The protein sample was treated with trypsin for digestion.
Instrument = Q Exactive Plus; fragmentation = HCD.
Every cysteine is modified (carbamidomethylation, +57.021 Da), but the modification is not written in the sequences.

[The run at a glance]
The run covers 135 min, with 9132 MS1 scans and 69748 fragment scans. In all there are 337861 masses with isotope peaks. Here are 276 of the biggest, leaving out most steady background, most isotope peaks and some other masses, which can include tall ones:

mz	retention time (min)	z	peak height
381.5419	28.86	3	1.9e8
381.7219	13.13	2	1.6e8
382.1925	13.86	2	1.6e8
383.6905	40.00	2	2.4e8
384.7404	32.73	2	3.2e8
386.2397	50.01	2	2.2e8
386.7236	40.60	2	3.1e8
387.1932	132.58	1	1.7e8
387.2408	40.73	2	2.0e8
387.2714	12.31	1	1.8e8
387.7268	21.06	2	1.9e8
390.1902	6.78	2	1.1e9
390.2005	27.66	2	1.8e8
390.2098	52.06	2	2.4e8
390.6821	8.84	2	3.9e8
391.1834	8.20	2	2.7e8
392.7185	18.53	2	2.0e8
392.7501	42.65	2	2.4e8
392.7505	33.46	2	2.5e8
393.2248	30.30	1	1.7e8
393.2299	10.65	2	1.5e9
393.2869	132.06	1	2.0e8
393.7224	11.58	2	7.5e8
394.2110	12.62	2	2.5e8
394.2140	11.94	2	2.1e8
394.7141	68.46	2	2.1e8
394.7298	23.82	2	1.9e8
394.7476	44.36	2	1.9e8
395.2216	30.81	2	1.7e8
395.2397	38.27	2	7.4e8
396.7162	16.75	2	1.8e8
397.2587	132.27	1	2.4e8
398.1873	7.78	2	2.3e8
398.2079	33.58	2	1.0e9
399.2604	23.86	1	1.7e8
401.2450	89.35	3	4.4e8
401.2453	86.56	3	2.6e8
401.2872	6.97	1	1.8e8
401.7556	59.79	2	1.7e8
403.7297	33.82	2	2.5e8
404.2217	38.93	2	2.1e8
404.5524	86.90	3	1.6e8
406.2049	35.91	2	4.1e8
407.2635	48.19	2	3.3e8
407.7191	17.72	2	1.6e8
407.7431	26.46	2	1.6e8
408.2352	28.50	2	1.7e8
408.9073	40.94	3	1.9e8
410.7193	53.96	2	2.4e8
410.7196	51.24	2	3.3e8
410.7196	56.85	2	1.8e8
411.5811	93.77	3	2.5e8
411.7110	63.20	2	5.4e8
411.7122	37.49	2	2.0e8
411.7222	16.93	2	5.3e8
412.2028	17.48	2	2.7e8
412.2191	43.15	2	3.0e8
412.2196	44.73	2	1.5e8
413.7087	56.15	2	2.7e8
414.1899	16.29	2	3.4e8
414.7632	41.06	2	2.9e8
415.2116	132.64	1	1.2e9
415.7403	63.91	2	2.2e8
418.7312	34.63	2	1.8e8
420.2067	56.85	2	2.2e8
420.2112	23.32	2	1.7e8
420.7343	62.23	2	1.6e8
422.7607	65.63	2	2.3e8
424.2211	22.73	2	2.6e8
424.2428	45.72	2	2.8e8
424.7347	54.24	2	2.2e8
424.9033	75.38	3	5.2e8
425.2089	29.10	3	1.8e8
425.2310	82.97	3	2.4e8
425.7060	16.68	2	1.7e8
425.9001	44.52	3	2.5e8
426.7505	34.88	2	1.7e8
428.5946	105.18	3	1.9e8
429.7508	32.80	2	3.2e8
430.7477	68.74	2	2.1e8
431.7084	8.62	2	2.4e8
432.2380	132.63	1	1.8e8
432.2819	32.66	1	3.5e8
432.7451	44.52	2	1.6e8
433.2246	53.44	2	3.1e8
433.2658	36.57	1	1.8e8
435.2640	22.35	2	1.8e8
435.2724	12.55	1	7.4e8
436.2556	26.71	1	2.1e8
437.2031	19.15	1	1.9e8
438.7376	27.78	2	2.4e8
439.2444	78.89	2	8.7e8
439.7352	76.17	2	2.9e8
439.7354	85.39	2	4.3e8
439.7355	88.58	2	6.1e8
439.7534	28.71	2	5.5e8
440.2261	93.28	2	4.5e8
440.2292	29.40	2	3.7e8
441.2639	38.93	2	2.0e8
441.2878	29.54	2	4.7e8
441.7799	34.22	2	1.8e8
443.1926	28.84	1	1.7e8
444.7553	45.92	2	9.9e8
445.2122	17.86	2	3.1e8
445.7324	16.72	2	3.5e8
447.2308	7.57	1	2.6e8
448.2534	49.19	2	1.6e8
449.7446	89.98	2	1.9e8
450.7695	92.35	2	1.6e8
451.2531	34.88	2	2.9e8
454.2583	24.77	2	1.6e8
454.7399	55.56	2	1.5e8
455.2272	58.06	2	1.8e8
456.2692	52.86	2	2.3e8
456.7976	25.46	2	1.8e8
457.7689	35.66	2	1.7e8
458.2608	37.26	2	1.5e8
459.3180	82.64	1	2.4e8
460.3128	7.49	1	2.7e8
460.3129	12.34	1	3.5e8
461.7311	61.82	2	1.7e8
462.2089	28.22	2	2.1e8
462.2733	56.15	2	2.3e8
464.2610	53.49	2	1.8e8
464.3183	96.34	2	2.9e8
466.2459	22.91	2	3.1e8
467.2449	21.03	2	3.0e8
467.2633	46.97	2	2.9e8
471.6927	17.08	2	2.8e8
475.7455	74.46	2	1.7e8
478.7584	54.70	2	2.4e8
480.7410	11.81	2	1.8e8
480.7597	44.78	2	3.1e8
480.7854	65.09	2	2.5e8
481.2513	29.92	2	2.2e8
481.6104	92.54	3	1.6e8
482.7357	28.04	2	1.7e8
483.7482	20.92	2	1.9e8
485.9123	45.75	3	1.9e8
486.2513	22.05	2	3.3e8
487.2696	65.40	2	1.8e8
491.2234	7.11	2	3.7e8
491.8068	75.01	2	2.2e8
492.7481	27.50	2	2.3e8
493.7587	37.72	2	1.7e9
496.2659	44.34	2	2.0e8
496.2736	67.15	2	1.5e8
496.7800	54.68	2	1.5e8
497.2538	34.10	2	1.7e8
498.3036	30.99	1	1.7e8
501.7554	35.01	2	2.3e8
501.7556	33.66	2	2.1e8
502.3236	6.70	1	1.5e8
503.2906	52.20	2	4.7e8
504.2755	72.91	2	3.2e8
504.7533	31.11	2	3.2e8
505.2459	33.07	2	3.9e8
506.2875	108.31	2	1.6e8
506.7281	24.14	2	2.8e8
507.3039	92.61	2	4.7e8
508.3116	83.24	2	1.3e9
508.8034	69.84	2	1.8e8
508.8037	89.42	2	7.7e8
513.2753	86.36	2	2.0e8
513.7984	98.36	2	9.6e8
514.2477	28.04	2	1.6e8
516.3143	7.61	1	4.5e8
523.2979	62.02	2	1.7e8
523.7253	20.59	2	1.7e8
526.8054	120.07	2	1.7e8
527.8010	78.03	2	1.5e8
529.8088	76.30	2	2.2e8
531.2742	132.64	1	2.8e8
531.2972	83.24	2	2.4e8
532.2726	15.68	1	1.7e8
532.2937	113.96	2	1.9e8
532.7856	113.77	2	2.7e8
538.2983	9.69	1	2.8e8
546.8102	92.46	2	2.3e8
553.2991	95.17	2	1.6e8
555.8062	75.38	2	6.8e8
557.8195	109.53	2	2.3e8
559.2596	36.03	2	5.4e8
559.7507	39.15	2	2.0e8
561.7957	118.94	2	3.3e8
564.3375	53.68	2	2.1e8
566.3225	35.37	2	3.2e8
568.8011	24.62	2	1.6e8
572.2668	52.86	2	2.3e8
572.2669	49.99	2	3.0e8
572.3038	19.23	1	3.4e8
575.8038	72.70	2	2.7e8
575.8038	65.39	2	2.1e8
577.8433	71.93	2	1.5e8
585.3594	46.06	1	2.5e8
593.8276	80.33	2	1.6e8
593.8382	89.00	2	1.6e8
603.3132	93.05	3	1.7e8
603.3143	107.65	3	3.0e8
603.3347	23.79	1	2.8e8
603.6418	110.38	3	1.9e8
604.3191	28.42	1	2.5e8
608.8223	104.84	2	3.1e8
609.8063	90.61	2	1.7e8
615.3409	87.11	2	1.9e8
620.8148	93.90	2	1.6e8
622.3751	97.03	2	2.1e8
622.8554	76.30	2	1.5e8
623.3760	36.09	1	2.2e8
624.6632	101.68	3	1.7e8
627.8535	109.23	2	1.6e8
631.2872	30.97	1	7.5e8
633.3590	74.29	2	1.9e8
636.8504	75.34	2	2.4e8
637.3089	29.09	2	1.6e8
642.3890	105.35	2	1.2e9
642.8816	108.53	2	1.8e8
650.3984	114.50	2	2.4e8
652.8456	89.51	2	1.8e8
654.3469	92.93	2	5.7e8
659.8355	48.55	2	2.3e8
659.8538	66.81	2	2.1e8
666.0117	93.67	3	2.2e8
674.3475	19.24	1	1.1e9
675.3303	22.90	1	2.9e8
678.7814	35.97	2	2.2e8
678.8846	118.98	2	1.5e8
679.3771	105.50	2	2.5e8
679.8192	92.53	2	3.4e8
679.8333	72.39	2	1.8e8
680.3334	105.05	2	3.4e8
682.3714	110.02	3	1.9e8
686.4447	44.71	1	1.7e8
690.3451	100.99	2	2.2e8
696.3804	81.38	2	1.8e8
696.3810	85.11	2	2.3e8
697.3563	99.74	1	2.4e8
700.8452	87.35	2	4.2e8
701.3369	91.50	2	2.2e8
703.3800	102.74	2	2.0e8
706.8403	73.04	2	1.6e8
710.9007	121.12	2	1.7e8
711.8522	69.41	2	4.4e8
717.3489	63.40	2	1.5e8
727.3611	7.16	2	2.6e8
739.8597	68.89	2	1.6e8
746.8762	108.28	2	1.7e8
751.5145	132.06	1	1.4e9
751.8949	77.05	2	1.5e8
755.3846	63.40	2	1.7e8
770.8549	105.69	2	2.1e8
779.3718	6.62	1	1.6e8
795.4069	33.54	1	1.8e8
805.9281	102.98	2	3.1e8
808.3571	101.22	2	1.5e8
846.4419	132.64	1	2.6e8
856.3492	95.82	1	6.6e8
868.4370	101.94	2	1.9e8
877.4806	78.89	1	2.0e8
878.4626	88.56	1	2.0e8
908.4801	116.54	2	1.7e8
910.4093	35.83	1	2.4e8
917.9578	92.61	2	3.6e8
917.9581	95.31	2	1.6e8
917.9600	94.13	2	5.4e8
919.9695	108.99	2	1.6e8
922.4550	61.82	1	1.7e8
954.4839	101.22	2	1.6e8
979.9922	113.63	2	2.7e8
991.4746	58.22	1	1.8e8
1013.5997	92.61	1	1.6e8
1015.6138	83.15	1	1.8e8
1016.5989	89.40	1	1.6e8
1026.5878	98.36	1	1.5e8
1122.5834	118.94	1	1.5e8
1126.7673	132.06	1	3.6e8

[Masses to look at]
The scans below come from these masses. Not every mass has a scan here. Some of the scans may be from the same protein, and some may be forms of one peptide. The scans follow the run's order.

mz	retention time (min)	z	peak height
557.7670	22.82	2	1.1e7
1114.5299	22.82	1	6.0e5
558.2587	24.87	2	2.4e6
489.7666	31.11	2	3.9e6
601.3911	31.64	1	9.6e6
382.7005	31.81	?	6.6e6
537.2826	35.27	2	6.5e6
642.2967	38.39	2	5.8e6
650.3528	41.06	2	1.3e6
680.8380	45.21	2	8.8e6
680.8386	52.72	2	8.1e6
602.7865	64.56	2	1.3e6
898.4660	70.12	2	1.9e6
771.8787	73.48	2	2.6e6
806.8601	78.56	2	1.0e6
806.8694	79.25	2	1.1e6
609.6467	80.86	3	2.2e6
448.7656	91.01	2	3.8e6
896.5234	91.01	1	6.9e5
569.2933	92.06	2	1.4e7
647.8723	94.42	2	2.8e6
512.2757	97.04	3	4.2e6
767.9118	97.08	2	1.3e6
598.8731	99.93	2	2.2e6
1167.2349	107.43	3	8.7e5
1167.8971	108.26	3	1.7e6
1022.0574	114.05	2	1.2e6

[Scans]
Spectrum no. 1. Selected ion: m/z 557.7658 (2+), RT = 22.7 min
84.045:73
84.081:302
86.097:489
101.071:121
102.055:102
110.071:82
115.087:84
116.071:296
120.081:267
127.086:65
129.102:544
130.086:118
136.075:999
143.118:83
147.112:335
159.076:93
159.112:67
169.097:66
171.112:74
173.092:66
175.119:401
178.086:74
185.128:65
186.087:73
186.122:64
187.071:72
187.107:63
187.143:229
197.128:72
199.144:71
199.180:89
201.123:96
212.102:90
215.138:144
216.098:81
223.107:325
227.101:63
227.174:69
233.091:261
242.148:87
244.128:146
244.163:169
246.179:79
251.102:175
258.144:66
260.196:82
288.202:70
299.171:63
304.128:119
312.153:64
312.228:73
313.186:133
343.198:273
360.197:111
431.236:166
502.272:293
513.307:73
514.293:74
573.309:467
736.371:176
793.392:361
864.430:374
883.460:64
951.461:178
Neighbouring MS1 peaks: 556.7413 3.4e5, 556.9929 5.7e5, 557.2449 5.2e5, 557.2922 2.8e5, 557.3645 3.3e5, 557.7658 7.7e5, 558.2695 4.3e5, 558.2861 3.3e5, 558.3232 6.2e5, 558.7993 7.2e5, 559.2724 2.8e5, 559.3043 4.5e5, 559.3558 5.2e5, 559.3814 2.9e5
ID: YSAGYAAAGQR
Conf.: 0.99
Annotation:
ion	m/z
imm. Y	136.075
y6	573.309
y1	175.119
y9	864.430
y8	793.392
a2	223.107
y5	502.272
b2-H2O	233.091
y10	951.461
y7	736.371
b2	251.102
y4	431.236
imm. Q	101.071
b3-H2O	304.128
y3	360.197
SA internal	159.076
SAG internal	216.098
GQ internal	186.087
imm. Q-NH3	84.045

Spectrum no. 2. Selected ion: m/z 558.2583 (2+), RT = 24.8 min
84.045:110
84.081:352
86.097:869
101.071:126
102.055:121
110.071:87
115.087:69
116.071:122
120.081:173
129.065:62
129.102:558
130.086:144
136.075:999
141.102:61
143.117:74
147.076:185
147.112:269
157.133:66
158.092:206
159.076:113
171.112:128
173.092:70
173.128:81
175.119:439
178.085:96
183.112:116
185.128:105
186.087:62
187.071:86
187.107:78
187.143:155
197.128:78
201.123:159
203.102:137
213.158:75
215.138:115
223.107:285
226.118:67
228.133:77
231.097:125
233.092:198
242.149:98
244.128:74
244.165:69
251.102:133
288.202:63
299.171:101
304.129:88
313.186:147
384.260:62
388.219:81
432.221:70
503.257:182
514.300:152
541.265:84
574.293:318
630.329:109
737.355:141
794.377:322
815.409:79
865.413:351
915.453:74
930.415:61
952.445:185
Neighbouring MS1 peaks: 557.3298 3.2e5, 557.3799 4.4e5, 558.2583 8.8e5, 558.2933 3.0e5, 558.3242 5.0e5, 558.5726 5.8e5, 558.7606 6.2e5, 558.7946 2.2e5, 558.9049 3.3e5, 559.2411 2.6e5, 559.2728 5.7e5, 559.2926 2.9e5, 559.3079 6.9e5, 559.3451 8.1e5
Against scan 1, this peptide measures about 0.98 Da heavier. Recurring here: that scan's b2 and y1. Moved by the same mass: scan 1's y4 to 432.221, y5 to 503.257, y6 to 574.293, y7 to 737.355, y8 to 794.377.
ID: YSAGYAAAGQ[+0.9840]R
Conf.: 0.95
Annotation:
ion	m/z
imm. Y	136.075
y1	175.119
y9	865.413
y8	794.377
y6	574.293
a2	223.107
y1-NH3	158.092
b2-H2O	233.092
y10	952.445
y5	503.257
y7	737.355
b2	251.102
b3-H2O	304.129
y4	432.221

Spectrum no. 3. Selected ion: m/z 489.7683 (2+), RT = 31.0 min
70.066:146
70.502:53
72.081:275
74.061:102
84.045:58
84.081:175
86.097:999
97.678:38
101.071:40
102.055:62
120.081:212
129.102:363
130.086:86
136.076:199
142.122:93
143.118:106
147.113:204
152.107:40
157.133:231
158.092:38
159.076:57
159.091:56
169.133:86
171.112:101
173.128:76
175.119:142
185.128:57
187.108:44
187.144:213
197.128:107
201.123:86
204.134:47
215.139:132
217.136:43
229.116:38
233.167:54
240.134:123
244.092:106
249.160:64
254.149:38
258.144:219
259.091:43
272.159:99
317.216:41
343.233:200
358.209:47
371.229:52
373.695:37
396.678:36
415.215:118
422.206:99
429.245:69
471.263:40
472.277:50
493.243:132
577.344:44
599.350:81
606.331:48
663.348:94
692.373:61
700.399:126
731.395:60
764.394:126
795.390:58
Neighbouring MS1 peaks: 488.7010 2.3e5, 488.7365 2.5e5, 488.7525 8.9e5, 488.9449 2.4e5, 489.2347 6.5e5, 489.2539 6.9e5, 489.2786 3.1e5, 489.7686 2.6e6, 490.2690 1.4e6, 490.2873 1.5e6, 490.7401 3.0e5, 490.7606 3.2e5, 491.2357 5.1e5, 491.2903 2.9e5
ID: LTTGLAGM[+15.9949]AK
Conf.: 0.99
Annotation:
ion	m/z
imm. L/I	86.097
y1-H2O	129.102
a2	187.144
y1	147.113
imm. K-NH3	84.081
y5	493.243
b2	215.139
y8	764.394
y8-CH4SO	700.399
b2-H2O	197.128
imm. T	74.061
TGL internal	272.159
y4	422.206
y7	663.348
y2-NH3	201.123
y1-NH3	130.086
y7-CH4SO	599.350
y5-CH4SO	429.245
y6	606.331
y4-CH4SO	358.209
TGL-H2O internal	254.149
y8-H2O(2+)	373.695

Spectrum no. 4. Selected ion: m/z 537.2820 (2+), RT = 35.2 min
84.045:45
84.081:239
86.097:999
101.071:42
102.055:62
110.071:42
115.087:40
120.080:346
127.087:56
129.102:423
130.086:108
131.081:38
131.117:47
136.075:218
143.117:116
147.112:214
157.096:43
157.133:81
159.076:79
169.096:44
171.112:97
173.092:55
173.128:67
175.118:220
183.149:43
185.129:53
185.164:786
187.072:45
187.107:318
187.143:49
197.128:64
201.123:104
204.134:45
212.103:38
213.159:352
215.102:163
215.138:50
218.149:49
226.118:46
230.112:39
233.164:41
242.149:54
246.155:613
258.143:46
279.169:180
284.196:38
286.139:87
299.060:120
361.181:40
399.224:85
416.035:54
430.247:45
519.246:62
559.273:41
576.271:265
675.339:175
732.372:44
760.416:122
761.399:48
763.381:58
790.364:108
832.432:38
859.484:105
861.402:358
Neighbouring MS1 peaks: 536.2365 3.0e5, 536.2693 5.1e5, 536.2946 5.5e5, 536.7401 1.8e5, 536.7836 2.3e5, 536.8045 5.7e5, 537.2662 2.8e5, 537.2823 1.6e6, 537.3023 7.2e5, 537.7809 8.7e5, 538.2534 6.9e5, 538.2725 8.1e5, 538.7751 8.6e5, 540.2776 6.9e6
ID: LVADVGGTN[+0.9840]AR
Conf.: 0.99
Annotation:
ion	m/z
imm. L/I	86.097
a2	185.164
y2	246.155
VG-CO internal	129.102
y9	861.402
b2	213.159
DV-CO internal	187.107
y6	576.271
y1	175.118
y7	675.339
DV internal	215.102
VA-CO internal	143.117
y8	790.364
VA internal	171.112
VAD internal	286.139
b4	399.224
GT internal	159.076
y5	519.246
AD internal	187.072
VG internal	157.096
y3	361.181
GT-CO internal	131.081
b3	284.196

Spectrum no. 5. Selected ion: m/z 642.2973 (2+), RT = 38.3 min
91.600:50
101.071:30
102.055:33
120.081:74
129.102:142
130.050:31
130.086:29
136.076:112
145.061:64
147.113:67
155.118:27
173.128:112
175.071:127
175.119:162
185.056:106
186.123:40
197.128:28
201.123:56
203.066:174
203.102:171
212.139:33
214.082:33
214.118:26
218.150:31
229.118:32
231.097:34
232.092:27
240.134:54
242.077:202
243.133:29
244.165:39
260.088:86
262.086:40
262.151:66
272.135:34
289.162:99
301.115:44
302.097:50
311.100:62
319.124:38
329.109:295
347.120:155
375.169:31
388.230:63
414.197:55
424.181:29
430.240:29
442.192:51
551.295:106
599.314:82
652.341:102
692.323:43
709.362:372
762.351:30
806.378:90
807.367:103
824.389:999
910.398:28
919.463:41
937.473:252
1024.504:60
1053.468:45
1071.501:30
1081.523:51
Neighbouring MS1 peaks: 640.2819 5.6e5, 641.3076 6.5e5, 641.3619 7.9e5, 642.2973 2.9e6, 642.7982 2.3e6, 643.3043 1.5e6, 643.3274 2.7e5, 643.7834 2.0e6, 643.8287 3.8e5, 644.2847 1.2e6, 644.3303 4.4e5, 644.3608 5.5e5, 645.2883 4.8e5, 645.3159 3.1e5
ID: DSGSLN[+0.9840]GTYVNR
Conf.: 0.99
Annotation:
ion	m/z
y7	824.389
y6	709.362
b4-H2O	329.109
y8	937.473
b3-H2O	242.077
b2	203.066
y1	175.119
b4	347.120
a2	175.071
SL-CO internal	173.128
imm. Y	136.076
y4	551.295
b2-H2O	185.056
y7-NH3	807.367
y5	652.341
y2	289.162
y7-H2O	806.378
b3	260.088
SG internal	145.061
y3	388.230
y9	1024.504
SL internal	201.123
y10	1081.523
b5-H2O	442.192
y8-H2O	919.463
VN-CO internal	186.123
a4	319.124
y2-NH3	272.135
LN[+0.9840] internal	229.118
a3	232.092
VN internal	214.118

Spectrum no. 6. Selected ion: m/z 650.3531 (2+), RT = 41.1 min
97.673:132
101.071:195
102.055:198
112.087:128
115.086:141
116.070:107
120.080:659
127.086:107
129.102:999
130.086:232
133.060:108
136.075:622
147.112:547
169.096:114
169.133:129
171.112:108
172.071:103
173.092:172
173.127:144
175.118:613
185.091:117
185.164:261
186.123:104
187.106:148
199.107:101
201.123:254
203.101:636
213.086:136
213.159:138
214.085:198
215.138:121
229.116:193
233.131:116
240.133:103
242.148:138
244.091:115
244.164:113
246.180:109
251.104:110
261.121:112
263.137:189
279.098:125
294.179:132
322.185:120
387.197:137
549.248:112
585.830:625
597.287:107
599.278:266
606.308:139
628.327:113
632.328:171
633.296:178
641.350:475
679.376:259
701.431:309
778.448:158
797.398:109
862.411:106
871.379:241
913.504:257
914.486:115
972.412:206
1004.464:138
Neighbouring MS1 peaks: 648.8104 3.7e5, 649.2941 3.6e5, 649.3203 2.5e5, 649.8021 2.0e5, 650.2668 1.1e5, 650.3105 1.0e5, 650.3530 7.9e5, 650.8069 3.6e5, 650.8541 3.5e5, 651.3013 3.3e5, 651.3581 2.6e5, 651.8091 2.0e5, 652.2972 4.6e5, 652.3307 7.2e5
ID: ETRPDVVIGTGR
Conf.: 0.35
Annotation:
ion	m/z
a2	203.101
y11(2+)	585.830
y1	175.118
parent-H2O(2+)	641.350
y7	701.431
b5	599.278
y9	913.504
a1	102.055
b3	387.197
b2-H2O	213.086
imm. R-NH3	112.087

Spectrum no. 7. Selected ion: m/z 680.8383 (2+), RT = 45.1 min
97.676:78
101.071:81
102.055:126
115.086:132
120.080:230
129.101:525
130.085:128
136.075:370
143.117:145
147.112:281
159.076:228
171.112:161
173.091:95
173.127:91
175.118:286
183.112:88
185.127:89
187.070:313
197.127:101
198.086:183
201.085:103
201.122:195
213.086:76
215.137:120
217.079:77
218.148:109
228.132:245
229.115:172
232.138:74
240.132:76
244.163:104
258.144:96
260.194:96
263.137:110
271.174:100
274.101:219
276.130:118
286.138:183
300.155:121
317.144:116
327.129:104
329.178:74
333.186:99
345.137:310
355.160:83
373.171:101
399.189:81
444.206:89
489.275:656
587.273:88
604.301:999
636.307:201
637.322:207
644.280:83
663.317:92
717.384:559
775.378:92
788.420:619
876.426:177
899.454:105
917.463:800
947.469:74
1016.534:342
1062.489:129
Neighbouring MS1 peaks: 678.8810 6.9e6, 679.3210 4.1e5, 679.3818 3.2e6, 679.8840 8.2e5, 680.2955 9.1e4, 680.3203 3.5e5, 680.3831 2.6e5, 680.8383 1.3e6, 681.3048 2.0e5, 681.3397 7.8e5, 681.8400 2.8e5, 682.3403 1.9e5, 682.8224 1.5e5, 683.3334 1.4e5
ID: no reliable match

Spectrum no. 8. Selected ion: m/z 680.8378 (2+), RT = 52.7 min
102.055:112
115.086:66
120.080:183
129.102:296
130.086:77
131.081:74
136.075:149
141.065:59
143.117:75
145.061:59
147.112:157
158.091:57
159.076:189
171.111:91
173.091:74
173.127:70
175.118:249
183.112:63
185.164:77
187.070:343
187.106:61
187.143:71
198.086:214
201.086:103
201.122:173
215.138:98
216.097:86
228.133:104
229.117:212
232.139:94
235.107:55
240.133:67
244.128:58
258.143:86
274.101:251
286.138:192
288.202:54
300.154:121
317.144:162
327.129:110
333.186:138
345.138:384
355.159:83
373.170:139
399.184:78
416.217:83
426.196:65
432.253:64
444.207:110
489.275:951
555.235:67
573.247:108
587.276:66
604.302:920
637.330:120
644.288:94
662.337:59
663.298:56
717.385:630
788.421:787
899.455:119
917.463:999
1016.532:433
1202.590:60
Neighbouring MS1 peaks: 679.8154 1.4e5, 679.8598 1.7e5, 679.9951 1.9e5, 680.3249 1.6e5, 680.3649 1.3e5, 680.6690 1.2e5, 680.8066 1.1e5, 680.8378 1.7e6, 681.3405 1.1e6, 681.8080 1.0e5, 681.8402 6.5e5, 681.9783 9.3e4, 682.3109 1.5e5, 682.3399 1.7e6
ID: not identified

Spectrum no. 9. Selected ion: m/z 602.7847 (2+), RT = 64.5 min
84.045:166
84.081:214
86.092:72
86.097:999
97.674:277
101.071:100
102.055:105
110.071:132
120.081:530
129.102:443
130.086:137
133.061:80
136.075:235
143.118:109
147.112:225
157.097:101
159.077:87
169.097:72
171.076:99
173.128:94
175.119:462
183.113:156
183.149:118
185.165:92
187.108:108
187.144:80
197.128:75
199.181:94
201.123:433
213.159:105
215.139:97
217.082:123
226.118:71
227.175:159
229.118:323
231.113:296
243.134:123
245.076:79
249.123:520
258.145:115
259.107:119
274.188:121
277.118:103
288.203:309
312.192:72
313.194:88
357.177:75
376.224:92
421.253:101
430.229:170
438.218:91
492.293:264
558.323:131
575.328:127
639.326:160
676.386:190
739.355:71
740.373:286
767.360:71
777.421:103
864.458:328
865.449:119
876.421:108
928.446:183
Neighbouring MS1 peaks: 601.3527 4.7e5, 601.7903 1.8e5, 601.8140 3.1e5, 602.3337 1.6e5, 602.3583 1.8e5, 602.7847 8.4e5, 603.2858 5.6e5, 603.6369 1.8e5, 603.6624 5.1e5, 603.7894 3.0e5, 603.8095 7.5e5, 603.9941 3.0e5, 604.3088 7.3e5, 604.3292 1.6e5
ID: EFSTTM[+15.9949]AFVR
Conf.: 0.99
Annotation:
ion	m/z
imm. F	120.081
a2	249.123
y1	175.119
y8-CH4SO	864.458
y6	740.373
y4	492.293
y8	928.446
imm. E-H2O	84.045
y5	639.326
y5-CH4SO	575.328
y2	274.188
b2-H2O	259.107
a1	102.055
y7-CH4SO	777.421
b2	277.118
y3	421.253

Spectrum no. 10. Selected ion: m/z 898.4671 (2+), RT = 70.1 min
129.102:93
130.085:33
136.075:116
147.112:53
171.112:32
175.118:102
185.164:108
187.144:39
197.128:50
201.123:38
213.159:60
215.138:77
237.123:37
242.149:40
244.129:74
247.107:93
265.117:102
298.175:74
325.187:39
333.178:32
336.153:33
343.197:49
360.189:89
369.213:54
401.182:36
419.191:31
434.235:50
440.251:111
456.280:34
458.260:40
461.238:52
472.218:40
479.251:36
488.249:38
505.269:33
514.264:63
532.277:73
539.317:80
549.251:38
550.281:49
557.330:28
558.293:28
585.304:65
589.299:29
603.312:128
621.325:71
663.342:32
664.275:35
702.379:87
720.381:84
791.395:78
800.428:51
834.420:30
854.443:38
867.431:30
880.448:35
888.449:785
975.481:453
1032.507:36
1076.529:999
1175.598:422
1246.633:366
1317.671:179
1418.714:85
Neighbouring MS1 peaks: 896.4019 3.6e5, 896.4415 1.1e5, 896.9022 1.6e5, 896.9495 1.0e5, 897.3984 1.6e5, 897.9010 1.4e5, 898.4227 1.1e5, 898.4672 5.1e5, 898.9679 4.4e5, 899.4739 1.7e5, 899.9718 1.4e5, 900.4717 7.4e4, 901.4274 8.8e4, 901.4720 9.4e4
ID: YTLTAAVTSPAGGTASATR
Conf.: 0.99
Annotation:
ion	m/z
y12	1076.529
y10	888.449
y11	975.481
y13	1175.598
y14	1246.633
y15	1317.671
b6-H2O	603.312
imm. Y	136.075
b2	265.117
y1	175.118
b2-H2O	247.107
b3-H2O	360.189
b7-H2O	702.379
y16	1418.714
b7	720.381
y9	791.395
TL internal	215.138
TAA internal	244.129
b5-H2O	532.277
b6	621.325
b4-H2O	461.238
TL-H2O internal	197.128
y4	434.235
b5	550.281
TAAV internal	343.197
AAV internal	242.149
TL-CO internal	187.144
VT internal	201.123
y11(2+)	488.249
a2	237.123
b4	479.251
y5	505.269
AV internal	171.112
y7	663.342
y6-NH3	589.299

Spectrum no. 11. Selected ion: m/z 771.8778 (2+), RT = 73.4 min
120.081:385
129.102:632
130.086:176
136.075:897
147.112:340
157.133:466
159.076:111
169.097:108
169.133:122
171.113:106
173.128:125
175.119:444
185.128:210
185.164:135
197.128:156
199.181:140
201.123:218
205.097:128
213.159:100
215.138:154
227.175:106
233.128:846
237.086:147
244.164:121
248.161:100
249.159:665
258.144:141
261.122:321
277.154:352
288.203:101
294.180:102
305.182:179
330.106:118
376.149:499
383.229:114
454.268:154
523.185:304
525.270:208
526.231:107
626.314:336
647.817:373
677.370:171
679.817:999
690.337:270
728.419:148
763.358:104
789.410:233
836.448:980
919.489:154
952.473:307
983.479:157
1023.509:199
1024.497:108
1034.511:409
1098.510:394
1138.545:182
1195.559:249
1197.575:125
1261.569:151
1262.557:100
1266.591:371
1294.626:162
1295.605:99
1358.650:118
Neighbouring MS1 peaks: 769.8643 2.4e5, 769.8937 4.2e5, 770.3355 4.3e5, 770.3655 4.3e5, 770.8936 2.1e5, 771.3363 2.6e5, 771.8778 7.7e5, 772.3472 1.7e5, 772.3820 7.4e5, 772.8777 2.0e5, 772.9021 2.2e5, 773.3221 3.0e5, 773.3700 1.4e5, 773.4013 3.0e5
ID: AIPYDM[+15.9949]PITGYGTK
Conf.: 0.99
Annotation:
ion	m/z
y12(2+)	679.817
y8	836.448
imm. Y	136.075
y1-H2O	129.102
PYD internal	376.149
a2	157.133
y10-CH4SO	1034.511
y10	1098.510
y12-CH4SO(2+)	647.817
y1	147.112
y6	626.314
PYDM[+15.9949] internal	523.185
b2	185.128
y5	525.270
y3	305.182
y1-NH3	130.086
y12-CH4SO	1294.626
y9	983.479
y9-CH4SO	919.489
y11	1261.569
y11-CH4SO	1197.575
parent-NH3(2+)	763.358
y2	248.161
b12	1295.605

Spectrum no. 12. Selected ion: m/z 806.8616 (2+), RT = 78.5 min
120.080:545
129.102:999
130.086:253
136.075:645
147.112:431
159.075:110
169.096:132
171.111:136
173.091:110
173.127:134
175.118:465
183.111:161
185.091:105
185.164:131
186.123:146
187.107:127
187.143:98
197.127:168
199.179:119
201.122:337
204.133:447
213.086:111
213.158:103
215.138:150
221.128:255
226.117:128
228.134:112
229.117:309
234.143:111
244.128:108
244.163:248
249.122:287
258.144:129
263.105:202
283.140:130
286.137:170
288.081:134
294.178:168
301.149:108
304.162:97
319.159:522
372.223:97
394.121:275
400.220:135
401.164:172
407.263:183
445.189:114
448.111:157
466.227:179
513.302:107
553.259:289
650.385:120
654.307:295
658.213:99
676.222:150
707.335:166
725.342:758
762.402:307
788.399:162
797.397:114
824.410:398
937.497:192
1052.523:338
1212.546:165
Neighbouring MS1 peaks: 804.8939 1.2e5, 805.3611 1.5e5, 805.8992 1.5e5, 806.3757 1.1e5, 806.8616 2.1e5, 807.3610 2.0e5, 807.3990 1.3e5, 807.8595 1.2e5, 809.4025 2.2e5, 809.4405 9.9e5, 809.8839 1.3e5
ID: IDGN[+0.9840]CDLVATSFDGK
Conf.: 0.99
Annotation:
ion	m/z
y1-H2O	129.102
y7	725.342
imm. F	120.080
y3	319.159
y2	204.133
y1	147.112
y8	824.410
y10	1052.523
a2	201.122
b2	229.117
y6	654.307
y5	553.259
y1-NH3	130.086
y9	937.497
y4	466.227
b4	401.164
b3	286.137
y7-H2O	707.335
y11	1212.546
DGN[+0.9840]C internal	448.111
b6	676.222
y2-H2O	186.123
VA internal	171.111
DGN[+0.9840] internal	288.081
LV-CO internal	185.164
a3	258.144
y2-NH3	187.107
AT internal	173.091
y3-H2O	301.149
LV internal	213.158
b6-H2O	658.213

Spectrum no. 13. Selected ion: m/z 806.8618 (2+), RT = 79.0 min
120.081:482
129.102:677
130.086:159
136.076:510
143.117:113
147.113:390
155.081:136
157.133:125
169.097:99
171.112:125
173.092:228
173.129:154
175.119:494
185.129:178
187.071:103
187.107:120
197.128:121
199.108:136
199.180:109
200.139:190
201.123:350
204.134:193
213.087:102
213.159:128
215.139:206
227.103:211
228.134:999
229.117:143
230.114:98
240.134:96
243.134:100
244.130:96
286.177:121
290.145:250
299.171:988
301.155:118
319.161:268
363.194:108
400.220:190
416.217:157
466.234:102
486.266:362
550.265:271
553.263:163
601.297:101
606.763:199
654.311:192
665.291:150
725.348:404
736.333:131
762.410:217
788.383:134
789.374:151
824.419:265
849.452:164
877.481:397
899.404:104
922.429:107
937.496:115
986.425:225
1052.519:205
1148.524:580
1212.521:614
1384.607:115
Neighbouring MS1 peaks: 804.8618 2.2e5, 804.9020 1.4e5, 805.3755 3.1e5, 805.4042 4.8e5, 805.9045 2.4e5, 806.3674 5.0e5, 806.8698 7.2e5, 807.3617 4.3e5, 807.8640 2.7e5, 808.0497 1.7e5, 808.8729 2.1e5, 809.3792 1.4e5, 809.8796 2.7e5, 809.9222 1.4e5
Same precursor as scan 12 and at about the same time. The peaks in common include that scan's y3, y4, y5, y6, y7, y8, y9 and y10.
ID: IDGN[+0.9840]CDLVATSFDGK
Conf.: 0.98
Annotation:
ion	m/z
y1-H2O	129.102
imm. F	120.081
y7	725.348
y1	147.113
a2	201.123
y3	319.161
y8	824.419
y10	1052.519
y2	204.134
y6	654.311
y5	553.263
y1-NH3	130.086
b2	229.117
y2-NH3	187.107
y3-H2O	301.155
y13	1384.607
y9	937.496
y4	466.234

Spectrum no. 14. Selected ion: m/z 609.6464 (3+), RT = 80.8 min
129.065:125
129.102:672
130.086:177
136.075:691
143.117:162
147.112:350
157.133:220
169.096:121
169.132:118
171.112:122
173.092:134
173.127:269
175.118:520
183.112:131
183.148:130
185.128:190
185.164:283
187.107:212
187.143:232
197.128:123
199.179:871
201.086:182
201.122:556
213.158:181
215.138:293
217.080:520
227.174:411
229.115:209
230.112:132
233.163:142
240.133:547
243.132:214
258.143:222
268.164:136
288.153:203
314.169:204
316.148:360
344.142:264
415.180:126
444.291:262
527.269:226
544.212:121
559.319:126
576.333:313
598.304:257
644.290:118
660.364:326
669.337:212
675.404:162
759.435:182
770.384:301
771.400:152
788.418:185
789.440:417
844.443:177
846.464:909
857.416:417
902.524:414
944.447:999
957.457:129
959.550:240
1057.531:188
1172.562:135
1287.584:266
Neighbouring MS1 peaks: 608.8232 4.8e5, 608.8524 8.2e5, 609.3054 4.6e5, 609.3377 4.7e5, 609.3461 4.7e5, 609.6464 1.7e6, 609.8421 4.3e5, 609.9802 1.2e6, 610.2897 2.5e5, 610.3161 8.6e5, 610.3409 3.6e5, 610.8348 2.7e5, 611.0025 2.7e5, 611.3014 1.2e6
ID: ILEAIDDISSTAASHQR
Conf.: 0.99
Annotation:
ion	m/z
y9	944.447
a2	199.179
y1	175.118
y8	857.416
b2	227.174
DIS internal	316.148
b7	770.384
y12	1287.584
IDD internal	344.142
y5	598.304
y4	527.269
y6	669.337
LEA internal	314.169
ISS internal	288.153
b10	1057.531
y11	1172.562
AAS internal	230.112
AIDD internal	415.180
y12(2+)	644.290

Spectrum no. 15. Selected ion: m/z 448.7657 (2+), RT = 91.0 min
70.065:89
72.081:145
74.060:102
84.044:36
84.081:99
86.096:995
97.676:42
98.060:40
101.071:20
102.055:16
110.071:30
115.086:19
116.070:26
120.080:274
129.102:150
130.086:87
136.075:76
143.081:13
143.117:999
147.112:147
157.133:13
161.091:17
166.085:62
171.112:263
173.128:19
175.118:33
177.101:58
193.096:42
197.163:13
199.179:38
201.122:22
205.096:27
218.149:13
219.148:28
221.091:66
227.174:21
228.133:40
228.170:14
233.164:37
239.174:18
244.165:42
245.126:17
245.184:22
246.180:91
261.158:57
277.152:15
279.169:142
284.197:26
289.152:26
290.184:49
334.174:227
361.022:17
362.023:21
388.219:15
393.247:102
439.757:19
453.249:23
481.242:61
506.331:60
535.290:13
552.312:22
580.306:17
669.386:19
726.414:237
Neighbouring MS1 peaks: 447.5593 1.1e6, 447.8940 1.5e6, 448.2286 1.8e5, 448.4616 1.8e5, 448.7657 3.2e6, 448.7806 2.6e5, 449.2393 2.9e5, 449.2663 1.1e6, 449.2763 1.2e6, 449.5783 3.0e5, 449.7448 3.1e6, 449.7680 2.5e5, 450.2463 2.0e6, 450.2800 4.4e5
ID: GLGYLFVK
Conf.: 0.90
Annotation:
ion	m/z
a2	143.117
imm. L/I	86.096
imm. F	120.080
b2	171.112
y6	726.414
LGY internal	334.174
y1-H2O	129.102
y1	147.112
imm. V	72.081
y3	393.247
imm. K-NH3	84.081
y2	246.180
y1-NH3	130.086
imm. Y	136.075
GY internal	221.091
GYLF internal	481.242
y4	506.331
LF internal	261.158
GY-CO internal	193.096
b3	228.133
LF-CO internal	233.164
parent-H2O(2+)	439.757
YL internal	277.152
y2-H2O	228.170

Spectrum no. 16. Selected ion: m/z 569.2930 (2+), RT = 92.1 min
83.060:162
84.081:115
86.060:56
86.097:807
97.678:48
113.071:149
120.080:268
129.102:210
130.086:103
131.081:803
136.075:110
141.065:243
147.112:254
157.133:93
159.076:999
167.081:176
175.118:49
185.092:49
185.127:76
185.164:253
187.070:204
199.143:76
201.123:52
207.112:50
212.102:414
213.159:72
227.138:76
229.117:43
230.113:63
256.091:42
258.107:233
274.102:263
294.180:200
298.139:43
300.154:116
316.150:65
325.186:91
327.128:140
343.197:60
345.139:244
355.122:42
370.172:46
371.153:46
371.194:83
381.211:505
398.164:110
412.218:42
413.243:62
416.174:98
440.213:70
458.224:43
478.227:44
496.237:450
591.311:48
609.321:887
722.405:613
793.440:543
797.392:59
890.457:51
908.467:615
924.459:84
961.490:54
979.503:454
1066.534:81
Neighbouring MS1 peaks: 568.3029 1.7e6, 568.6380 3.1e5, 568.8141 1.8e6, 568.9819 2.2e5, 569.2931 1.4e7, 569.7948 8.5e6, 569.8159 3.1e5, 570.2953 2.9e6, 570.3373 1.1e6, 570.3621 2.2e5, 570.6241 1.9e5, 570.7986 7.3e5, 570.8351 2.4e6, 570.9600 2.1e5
ID: ASADAILN[+0.9840]SFK
Conf.: 0.99
Annotation:
ion	m/z
b2	159.076
y5	609.321
imm. L/I	86.097
a2	131.081
y8	908.467
y6	722.405
y7	793.440
y3	381.211
y9	979.503
y4	496.237
b3-H2O	212.102
imm. F	120.080
SAD internal	274.102
y1	147.112
b4	345.139
b2-H2O	141.065
ADA internal	258.107
y1-H2O	129.102
AD internal	187.070
y2	294.180
b4-H2O	327.128
DAI internal	300.154
imm. K-NH3	84.081
b5-H2O	398.164
y1-NH3	130.086
b5	416.174
AI-CO internal	157.133
y10	1066.534
AI internal	185.127
LN[+0.9840]S internal	316.150
b3	230.113
y9-H2O	961.490
LN[+0.9840]-CO internal	201.123
y8-H2O	890.457
y5-H2O	591.311
y4-H2O	478.227
LN[+0.9840] internal	229.117
LN[+0.9840]S-H2O internal	298.139
SAD-H2O internal	256.091

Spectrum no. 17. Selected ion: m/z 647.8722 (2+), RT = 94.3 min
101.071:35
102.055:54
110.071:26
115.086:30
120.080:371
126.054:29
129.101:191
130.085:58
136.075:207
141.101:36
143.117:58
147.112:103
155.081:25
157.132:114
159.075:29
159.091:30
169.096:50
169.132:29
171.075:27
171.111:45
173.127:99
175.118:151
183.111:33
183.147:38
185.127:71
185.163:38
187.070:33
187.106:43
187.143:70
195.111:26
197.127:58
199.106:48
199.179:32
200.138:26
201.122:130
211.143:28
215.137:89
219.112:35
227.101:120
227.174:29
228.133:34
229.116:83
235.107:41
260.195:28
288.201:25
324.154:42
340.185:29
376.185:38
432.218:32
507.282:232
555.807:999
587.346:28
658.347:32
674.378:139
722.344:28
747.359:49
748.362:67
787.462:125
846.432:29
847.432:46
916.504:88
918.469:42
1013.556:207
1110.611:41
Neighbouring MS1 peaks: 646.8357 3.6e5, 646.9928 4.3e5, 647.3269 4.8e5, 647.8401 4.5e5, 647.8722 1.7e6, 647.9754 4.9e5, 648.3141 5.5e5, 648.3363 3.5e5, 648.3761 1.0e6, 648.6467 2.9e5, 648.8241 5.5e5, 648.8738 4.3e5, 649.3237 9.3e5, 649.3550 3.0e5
ID: LAPPQ[+0.9840]ISAEVLR
Conf.: 0.99
Annotation:
ion	m/z
y10(2+)	555.807
y9(2+)	507.282
y9	1013.556
y1	175.118
y6	674.378
IS internal	201.122
y7	787.462
PQ[+0.9840] internal	227.101
a2	157.132
IS-CO internal	173.127
y8	916.504
EV internal	229.116
b2	185.127
imm. E	102.055
AP internal	169.096
PQ[+0.9840]-CO internal	199.106
PPQ[+0.9840] internal	324.154
y10	1110.611
AP-CO internal	141.101
IS-H2O internal	183.111
PQ[+0.9840]I internal	340.185
SA internal	159.075
y5	587.346
PP internal	195.111
y2	288.201

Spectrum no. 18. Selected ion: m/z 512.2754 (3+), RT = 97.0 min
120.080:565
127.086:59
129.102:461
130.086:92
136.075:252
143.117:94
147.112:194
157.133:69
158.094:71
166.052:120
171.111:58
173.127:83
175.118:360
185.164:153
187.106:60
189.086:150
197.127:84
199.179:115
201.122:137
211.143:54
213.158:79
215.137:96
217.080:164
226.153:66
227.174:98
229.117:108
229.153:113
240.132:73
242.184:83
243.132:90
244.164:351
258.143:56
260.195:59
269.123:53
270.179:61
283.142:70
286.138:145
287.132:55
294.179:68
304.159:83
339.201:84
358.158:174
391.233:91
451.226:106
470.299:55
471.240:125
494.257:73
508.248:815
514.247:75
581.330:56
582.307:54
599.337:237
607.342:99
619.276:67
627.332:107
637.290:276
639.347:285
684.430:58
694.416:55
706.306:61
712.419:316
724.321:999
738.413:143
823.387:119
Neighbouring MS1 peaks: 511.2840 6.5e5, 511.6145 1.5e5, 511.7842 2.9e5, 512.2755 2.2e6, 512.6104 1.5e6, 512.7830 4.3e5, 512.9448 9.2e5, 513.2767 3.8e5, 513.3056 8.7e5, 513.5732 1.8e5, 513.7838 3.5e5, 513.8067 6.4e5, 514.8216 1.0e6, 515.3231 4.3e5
ID: IKLDELVSEGFER
Conf.: 0.98
Annotation:
ion	m/z
y6	724.321
y4	508.248
imm. F	120.080
y1	175.118
b6	712.419
y5	637.290
b5	599.337
LDE internal	358.158
SE internal	217.080
LV-CO internal	185.164
SE-CO internal	189.086
LD-CO internal	201.122
LDEL internal	471.240
y7	823.387
LD internal	229.117
y3	451.226
EL-CO internal	215.137
EL internal	243.132
b2	242.184
y2	304.159
LV internal	213.158
y1-NH3	158.094
y5-H2O	619.276
y6-H2O	706.306
VS internal	187.106
b5-H2O	581.330
y2-NH3	287.132
b4	470.299
b5-NH3	582.307

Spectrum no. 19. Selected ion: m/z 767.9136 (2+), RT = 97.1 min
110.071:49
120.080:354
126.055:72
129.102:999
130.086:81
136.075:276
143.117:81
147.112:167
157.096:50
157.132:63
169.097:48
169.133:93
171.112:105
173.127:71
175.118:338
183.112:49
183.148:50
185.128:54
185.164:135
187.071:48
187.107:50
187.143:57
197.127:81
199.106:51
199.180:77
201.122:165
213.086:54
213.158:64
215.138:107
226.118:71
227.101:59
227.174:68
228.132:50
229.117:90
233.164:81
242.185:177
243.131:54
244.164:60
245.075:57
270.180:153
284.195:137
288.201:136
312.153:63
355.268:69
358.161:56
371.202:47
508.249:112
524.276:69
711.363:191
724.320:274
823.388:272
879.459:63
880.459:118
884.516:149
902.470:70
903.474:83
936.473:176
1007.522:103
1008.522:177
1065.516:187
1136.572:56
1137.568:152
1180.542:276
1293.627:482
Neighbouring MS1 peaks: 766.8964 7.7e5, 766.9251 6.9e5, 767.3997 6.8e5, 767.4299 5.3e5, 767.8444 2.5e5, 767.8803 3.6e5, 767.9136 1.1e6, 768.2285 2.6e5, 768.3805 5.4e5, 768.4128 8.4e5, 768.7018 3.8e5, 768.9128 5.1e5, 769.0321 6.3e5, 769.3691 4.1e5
The same neutral mass as scan 18, in a different charge state and at about the same time. Recurring here: that scan's b2, y1, y4, y6 and y7.
ID: IKLDELVSEGFER
Conf.: 0.90
Annotation:
ion	m/z
y11	1293.627
imm. F	120.080
y1	175.118
y10	1180.542
y6	724.320
y7	823.388
y12(2+)	711.363
y9	1065.516
b2	242.185
y8	936.473
y4	508.249
b3	355.268
LDE internal	358.161

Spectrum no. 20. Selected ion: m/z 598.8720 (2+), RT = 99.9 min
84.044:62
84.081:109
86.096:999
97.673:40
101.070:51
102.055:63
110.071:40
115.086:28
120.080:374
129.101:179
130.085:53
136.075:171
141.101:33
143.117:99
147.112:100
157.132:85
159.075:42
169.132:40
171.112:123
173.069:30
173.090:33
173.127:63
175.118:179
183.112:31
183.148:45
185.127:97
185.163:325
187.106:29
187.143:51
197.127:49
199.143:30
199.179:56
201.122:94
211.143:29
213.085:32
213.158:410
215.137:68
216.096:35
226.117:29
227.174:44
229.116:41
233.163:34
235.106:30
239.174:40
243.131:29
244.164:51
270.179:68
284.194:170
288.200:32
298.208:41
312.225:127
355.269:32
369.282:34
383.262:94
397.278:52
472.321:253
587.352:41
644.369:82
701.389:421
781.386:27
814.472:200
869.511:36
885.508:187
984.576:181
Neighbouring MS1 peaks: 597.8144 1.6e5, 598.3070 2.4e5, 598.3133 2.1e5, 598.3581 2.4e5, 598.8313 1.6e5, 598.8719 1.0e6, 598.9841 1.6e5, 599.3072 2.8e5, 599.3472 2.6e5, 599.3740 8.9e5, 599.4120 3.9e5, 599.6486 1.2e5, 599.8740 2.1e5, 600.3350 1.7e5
ID: IVVALGGN[+0.9840]ALLR
Conf.: 0.99
Annotation:
ion	m/z
imm. L/I	86.096
y7	701.389
b2	213.158
a2	185.163
y4	472.321
y8	814.472
y9	885.508
y10	984.576
y1	175.118
VAL internal	284.194
b3	312.225
VA internal	171.112
VA-CO internal	143.117
AL internal	185.127
b4	383.262
AL-CO internal	157.132
y6	644.369
VVA internal	270.179
LL-CO internal	199.179
LL internal	227.174
y5	587.352
ALL internal	298.208
a4	355.269
y2	288.200
VV internal	199.143

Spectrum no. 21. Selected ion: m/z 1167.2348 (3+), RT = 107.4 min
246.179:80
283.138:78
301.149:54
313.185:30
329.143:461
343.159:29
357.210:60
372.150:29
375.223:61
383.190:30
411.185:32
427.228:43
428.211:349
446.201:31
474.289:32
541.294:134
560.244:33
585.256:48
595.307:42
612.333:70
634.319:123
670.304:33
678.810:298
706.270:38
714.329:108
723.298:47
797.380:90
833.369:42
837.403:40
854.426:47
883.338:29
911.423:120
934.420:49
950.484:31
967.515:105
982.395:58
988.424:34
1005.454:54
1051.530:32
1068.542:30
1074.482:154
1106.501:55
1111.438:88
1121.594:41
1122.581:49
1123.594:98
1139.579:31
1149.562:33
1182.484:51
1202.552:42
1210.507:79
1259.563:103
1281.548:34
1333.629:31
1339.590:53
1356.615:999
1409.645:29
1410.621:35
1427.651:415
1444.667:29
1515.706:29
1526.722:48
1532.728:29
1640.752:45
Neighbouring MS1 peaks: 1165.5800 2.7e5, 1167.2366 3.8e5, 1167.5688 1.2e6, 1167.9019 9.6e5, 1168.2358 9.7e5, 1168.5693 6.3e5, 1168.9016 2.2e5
ID: DNVVIAQNLTATTFNQENVAPGQYNYCVEVK
Conf.: 0.99
Annotation:
ion	m/z
y11	1356.615
b3	329.143
y12	1427.651
b4	428.211
y11(2+)	678.810
y8	1074.482
b5	541.294
y5	634.319
y7	911.423
y12(2+)	714.329
b9	967.515
y10	1259.563
y6	797.380
y2	246.179
PGQ internal	283.138
b6	612.333
y3	375.223
y3-H2O	357.210
a3	301.149
y11-NH3	1339.590
b11-NH3	1122.581
y13	1526.722
b8	854.426
y14	1640.752
IAQN internal	427.228
y9	1202.552
b6-NH3	595.307
b11-H2O	1121.594
b8-NH3	837.403
y12-NH3	1410.621
y11-NH3(2+)	670.304
PGQYN internal	560.244
b10-NH3	1051.530
b4-NH3	411.185
y4	474.289
PGQY internal	446.201
b9-NH3	950.484
NVV internal	313.185
y25(2+)	1444.667
ENV internal	343.159
NQE internal	372.150
y12-H2O	1409.645

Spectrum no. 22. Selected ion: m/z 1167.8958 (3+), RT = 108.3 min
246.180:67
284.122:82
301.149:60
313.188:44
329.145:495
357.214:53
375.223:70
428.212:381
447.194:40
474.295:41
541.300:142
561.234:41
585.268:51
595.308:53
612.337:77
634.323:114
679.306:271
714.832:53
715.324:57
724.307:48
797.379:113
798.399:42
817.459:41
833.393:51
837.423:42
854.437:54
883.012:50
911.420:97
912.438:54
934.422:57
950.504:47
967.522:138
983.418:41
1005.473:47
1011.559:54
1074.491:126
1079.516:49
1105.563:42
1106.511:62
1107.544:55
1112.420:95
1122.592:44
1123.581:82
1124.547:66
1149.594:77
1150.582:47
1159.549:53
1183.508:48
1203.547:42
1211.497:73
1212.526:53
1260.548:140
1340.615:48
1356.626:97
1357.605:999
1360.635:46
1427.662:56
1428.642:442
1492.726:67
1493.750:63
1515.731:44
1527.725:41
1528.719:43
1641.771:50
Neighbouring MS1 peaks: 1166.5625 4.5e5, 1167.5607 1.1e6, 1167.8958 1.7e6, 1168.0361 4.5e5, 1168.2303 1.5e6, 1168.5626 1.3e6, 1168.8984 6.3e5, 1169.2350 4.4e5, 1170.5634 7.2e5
ID: DNVVIAQNLTATTFNQENVAPGQ[+0.9840]YNYCVEVK with an M+1 precursor
Conf.: 0.85
Annotation:
ion	m/z
y11	1357.605
b3	329.145
y12	1428.642
b4	428.212
y11(2+)	679.306
b5	541.300
y10	1260.548
b9	967.522
y8	1074.491
y5	634.323
y6	797.379
y7	911.420
PGQ[+0.9840] internal	284.122
b6	612.337
y3	375.223
y2	246.180
a3	301.149
b8	854.437
y12(2+)	714.832
y3-H2O	357.214
b6-NH3	595.308
y14	1641.771
b9-NH3	950.504
NVV internal	313.188
b11-NH3	1122.592
y27-NH3(2+)	1528.719
y9	1203.547
b8-NH3	837.423
y13	1527.725
PGQ[+0.9840]YN internal	561.234
y4	474.295

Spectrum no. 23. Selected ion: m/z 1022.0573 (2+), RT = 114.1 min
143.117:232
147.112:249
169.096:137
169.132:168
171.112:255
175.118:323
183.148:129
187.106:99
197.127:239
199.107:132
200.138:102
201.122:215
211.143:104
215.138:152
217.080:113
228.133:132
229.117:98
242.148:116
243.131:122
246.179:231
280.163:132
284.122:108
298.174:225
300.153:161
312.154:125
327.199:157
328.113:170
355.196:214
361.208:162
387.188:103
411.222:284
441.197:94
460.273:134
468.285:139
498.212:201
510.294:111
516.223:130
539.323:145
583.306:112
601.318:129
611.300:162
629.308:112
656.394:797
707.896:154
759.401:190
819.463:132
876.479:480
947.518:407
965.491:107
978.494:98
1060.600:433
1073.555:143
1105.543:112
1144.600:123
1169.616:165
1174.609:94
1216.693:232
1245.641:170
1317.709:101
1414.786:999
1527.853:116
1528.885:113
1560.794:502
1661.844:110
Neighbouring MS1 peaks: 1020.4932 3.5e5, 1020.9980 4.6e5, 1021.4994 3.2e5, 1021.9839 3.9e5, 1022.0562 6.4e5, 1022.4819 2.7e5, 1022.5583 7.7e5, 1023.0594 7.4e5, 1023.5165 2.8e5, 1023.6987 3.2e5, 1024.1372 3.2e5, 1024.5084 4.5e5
ID: GIEDTLPTGVLAGYPVVDVK
Conf.: 0.99
Annotation:
ion	m/z
y14	1414.786
y6	656.394
y8	876.479
y10	1060.600
y9	947.518
PVVD internal	411.222
b2	171.112
y1	147.112
PV internal	197.127
y12	1216.693
a2	143.117
y2	246.179
PTGV internal	355.196
b5-H2O	498.212
PV-CO internal	169.132
b6-H2O	611.300
y3	361.208
b3	300.153
y14(2+)	707.896
TL internal	215.138
y4	460.273
PT internal	199.107
y7	819.463
b5	516.223
LP-CO internal	183.148
a6	601.318
IE internal	243.131
LAG internal	242.148
y15	1527.853
DT internal	217.080
b6	629.308
b10-H2O	965.491
LP internal	211.143
y13	1317.709

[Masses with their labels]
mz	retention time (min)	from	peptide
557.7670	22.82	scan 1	YSAGYAAAGQR
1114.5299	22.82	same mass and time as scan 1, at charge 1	YSAGYAAAGQR
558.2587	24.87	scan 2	YSAGYAAAGQ[+0.9840]R
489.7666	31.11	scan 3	LTTGLAGM[+15.9949]AK
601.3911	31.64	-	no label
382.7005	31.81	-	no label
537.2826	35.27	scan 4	LVADVGGTN[+0.9840]AR
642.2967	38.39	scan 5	DSGSLN[+0.9840]GTYVNR
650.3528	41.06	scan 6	ETRPDVVIGTGR (only a guess)
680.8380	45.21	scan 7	no label
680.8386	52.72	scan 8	no label
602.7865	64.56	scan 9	EFSTTM[+15.9949]AFVR
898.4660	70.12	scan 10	YTLTAAVTSPAGGTASATR
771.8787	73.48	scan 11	AIPYDM[+15.9949]PITGYGTK
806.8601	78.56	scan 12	IDGN[+0.9840]CDLVATSFDGK
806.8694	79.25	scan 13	IDGN[+0.9840]CDLVATSFDGK
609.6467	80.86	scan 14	ILEAIDDISSTAASHQR
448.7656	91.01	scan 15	GLGYLFVK
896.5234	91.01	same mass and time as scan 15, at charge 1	GLGYLFVK
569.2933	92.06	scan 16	ASADAILN[+0.9840]SFK
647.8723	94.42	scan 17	LAPPQ[+0.9840]ISAEVLR
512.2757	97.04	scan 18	IKLDELVSEGFER
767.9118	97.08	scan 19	IKLDELVSEGFER
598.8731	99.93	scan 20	IVVALGGN[+0.9840]ALLR
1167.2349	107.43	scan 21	DNVVIAQNLTATTFNQENVAPGQYNYCVEVK
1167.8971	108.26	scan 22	DNVVIAQNLTATTFNQENVAPGQ[+0.9840]YNYCVEVK with an M+1 precursor
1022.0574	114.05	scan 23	GIEDTLPTGVLAGYPVVDVK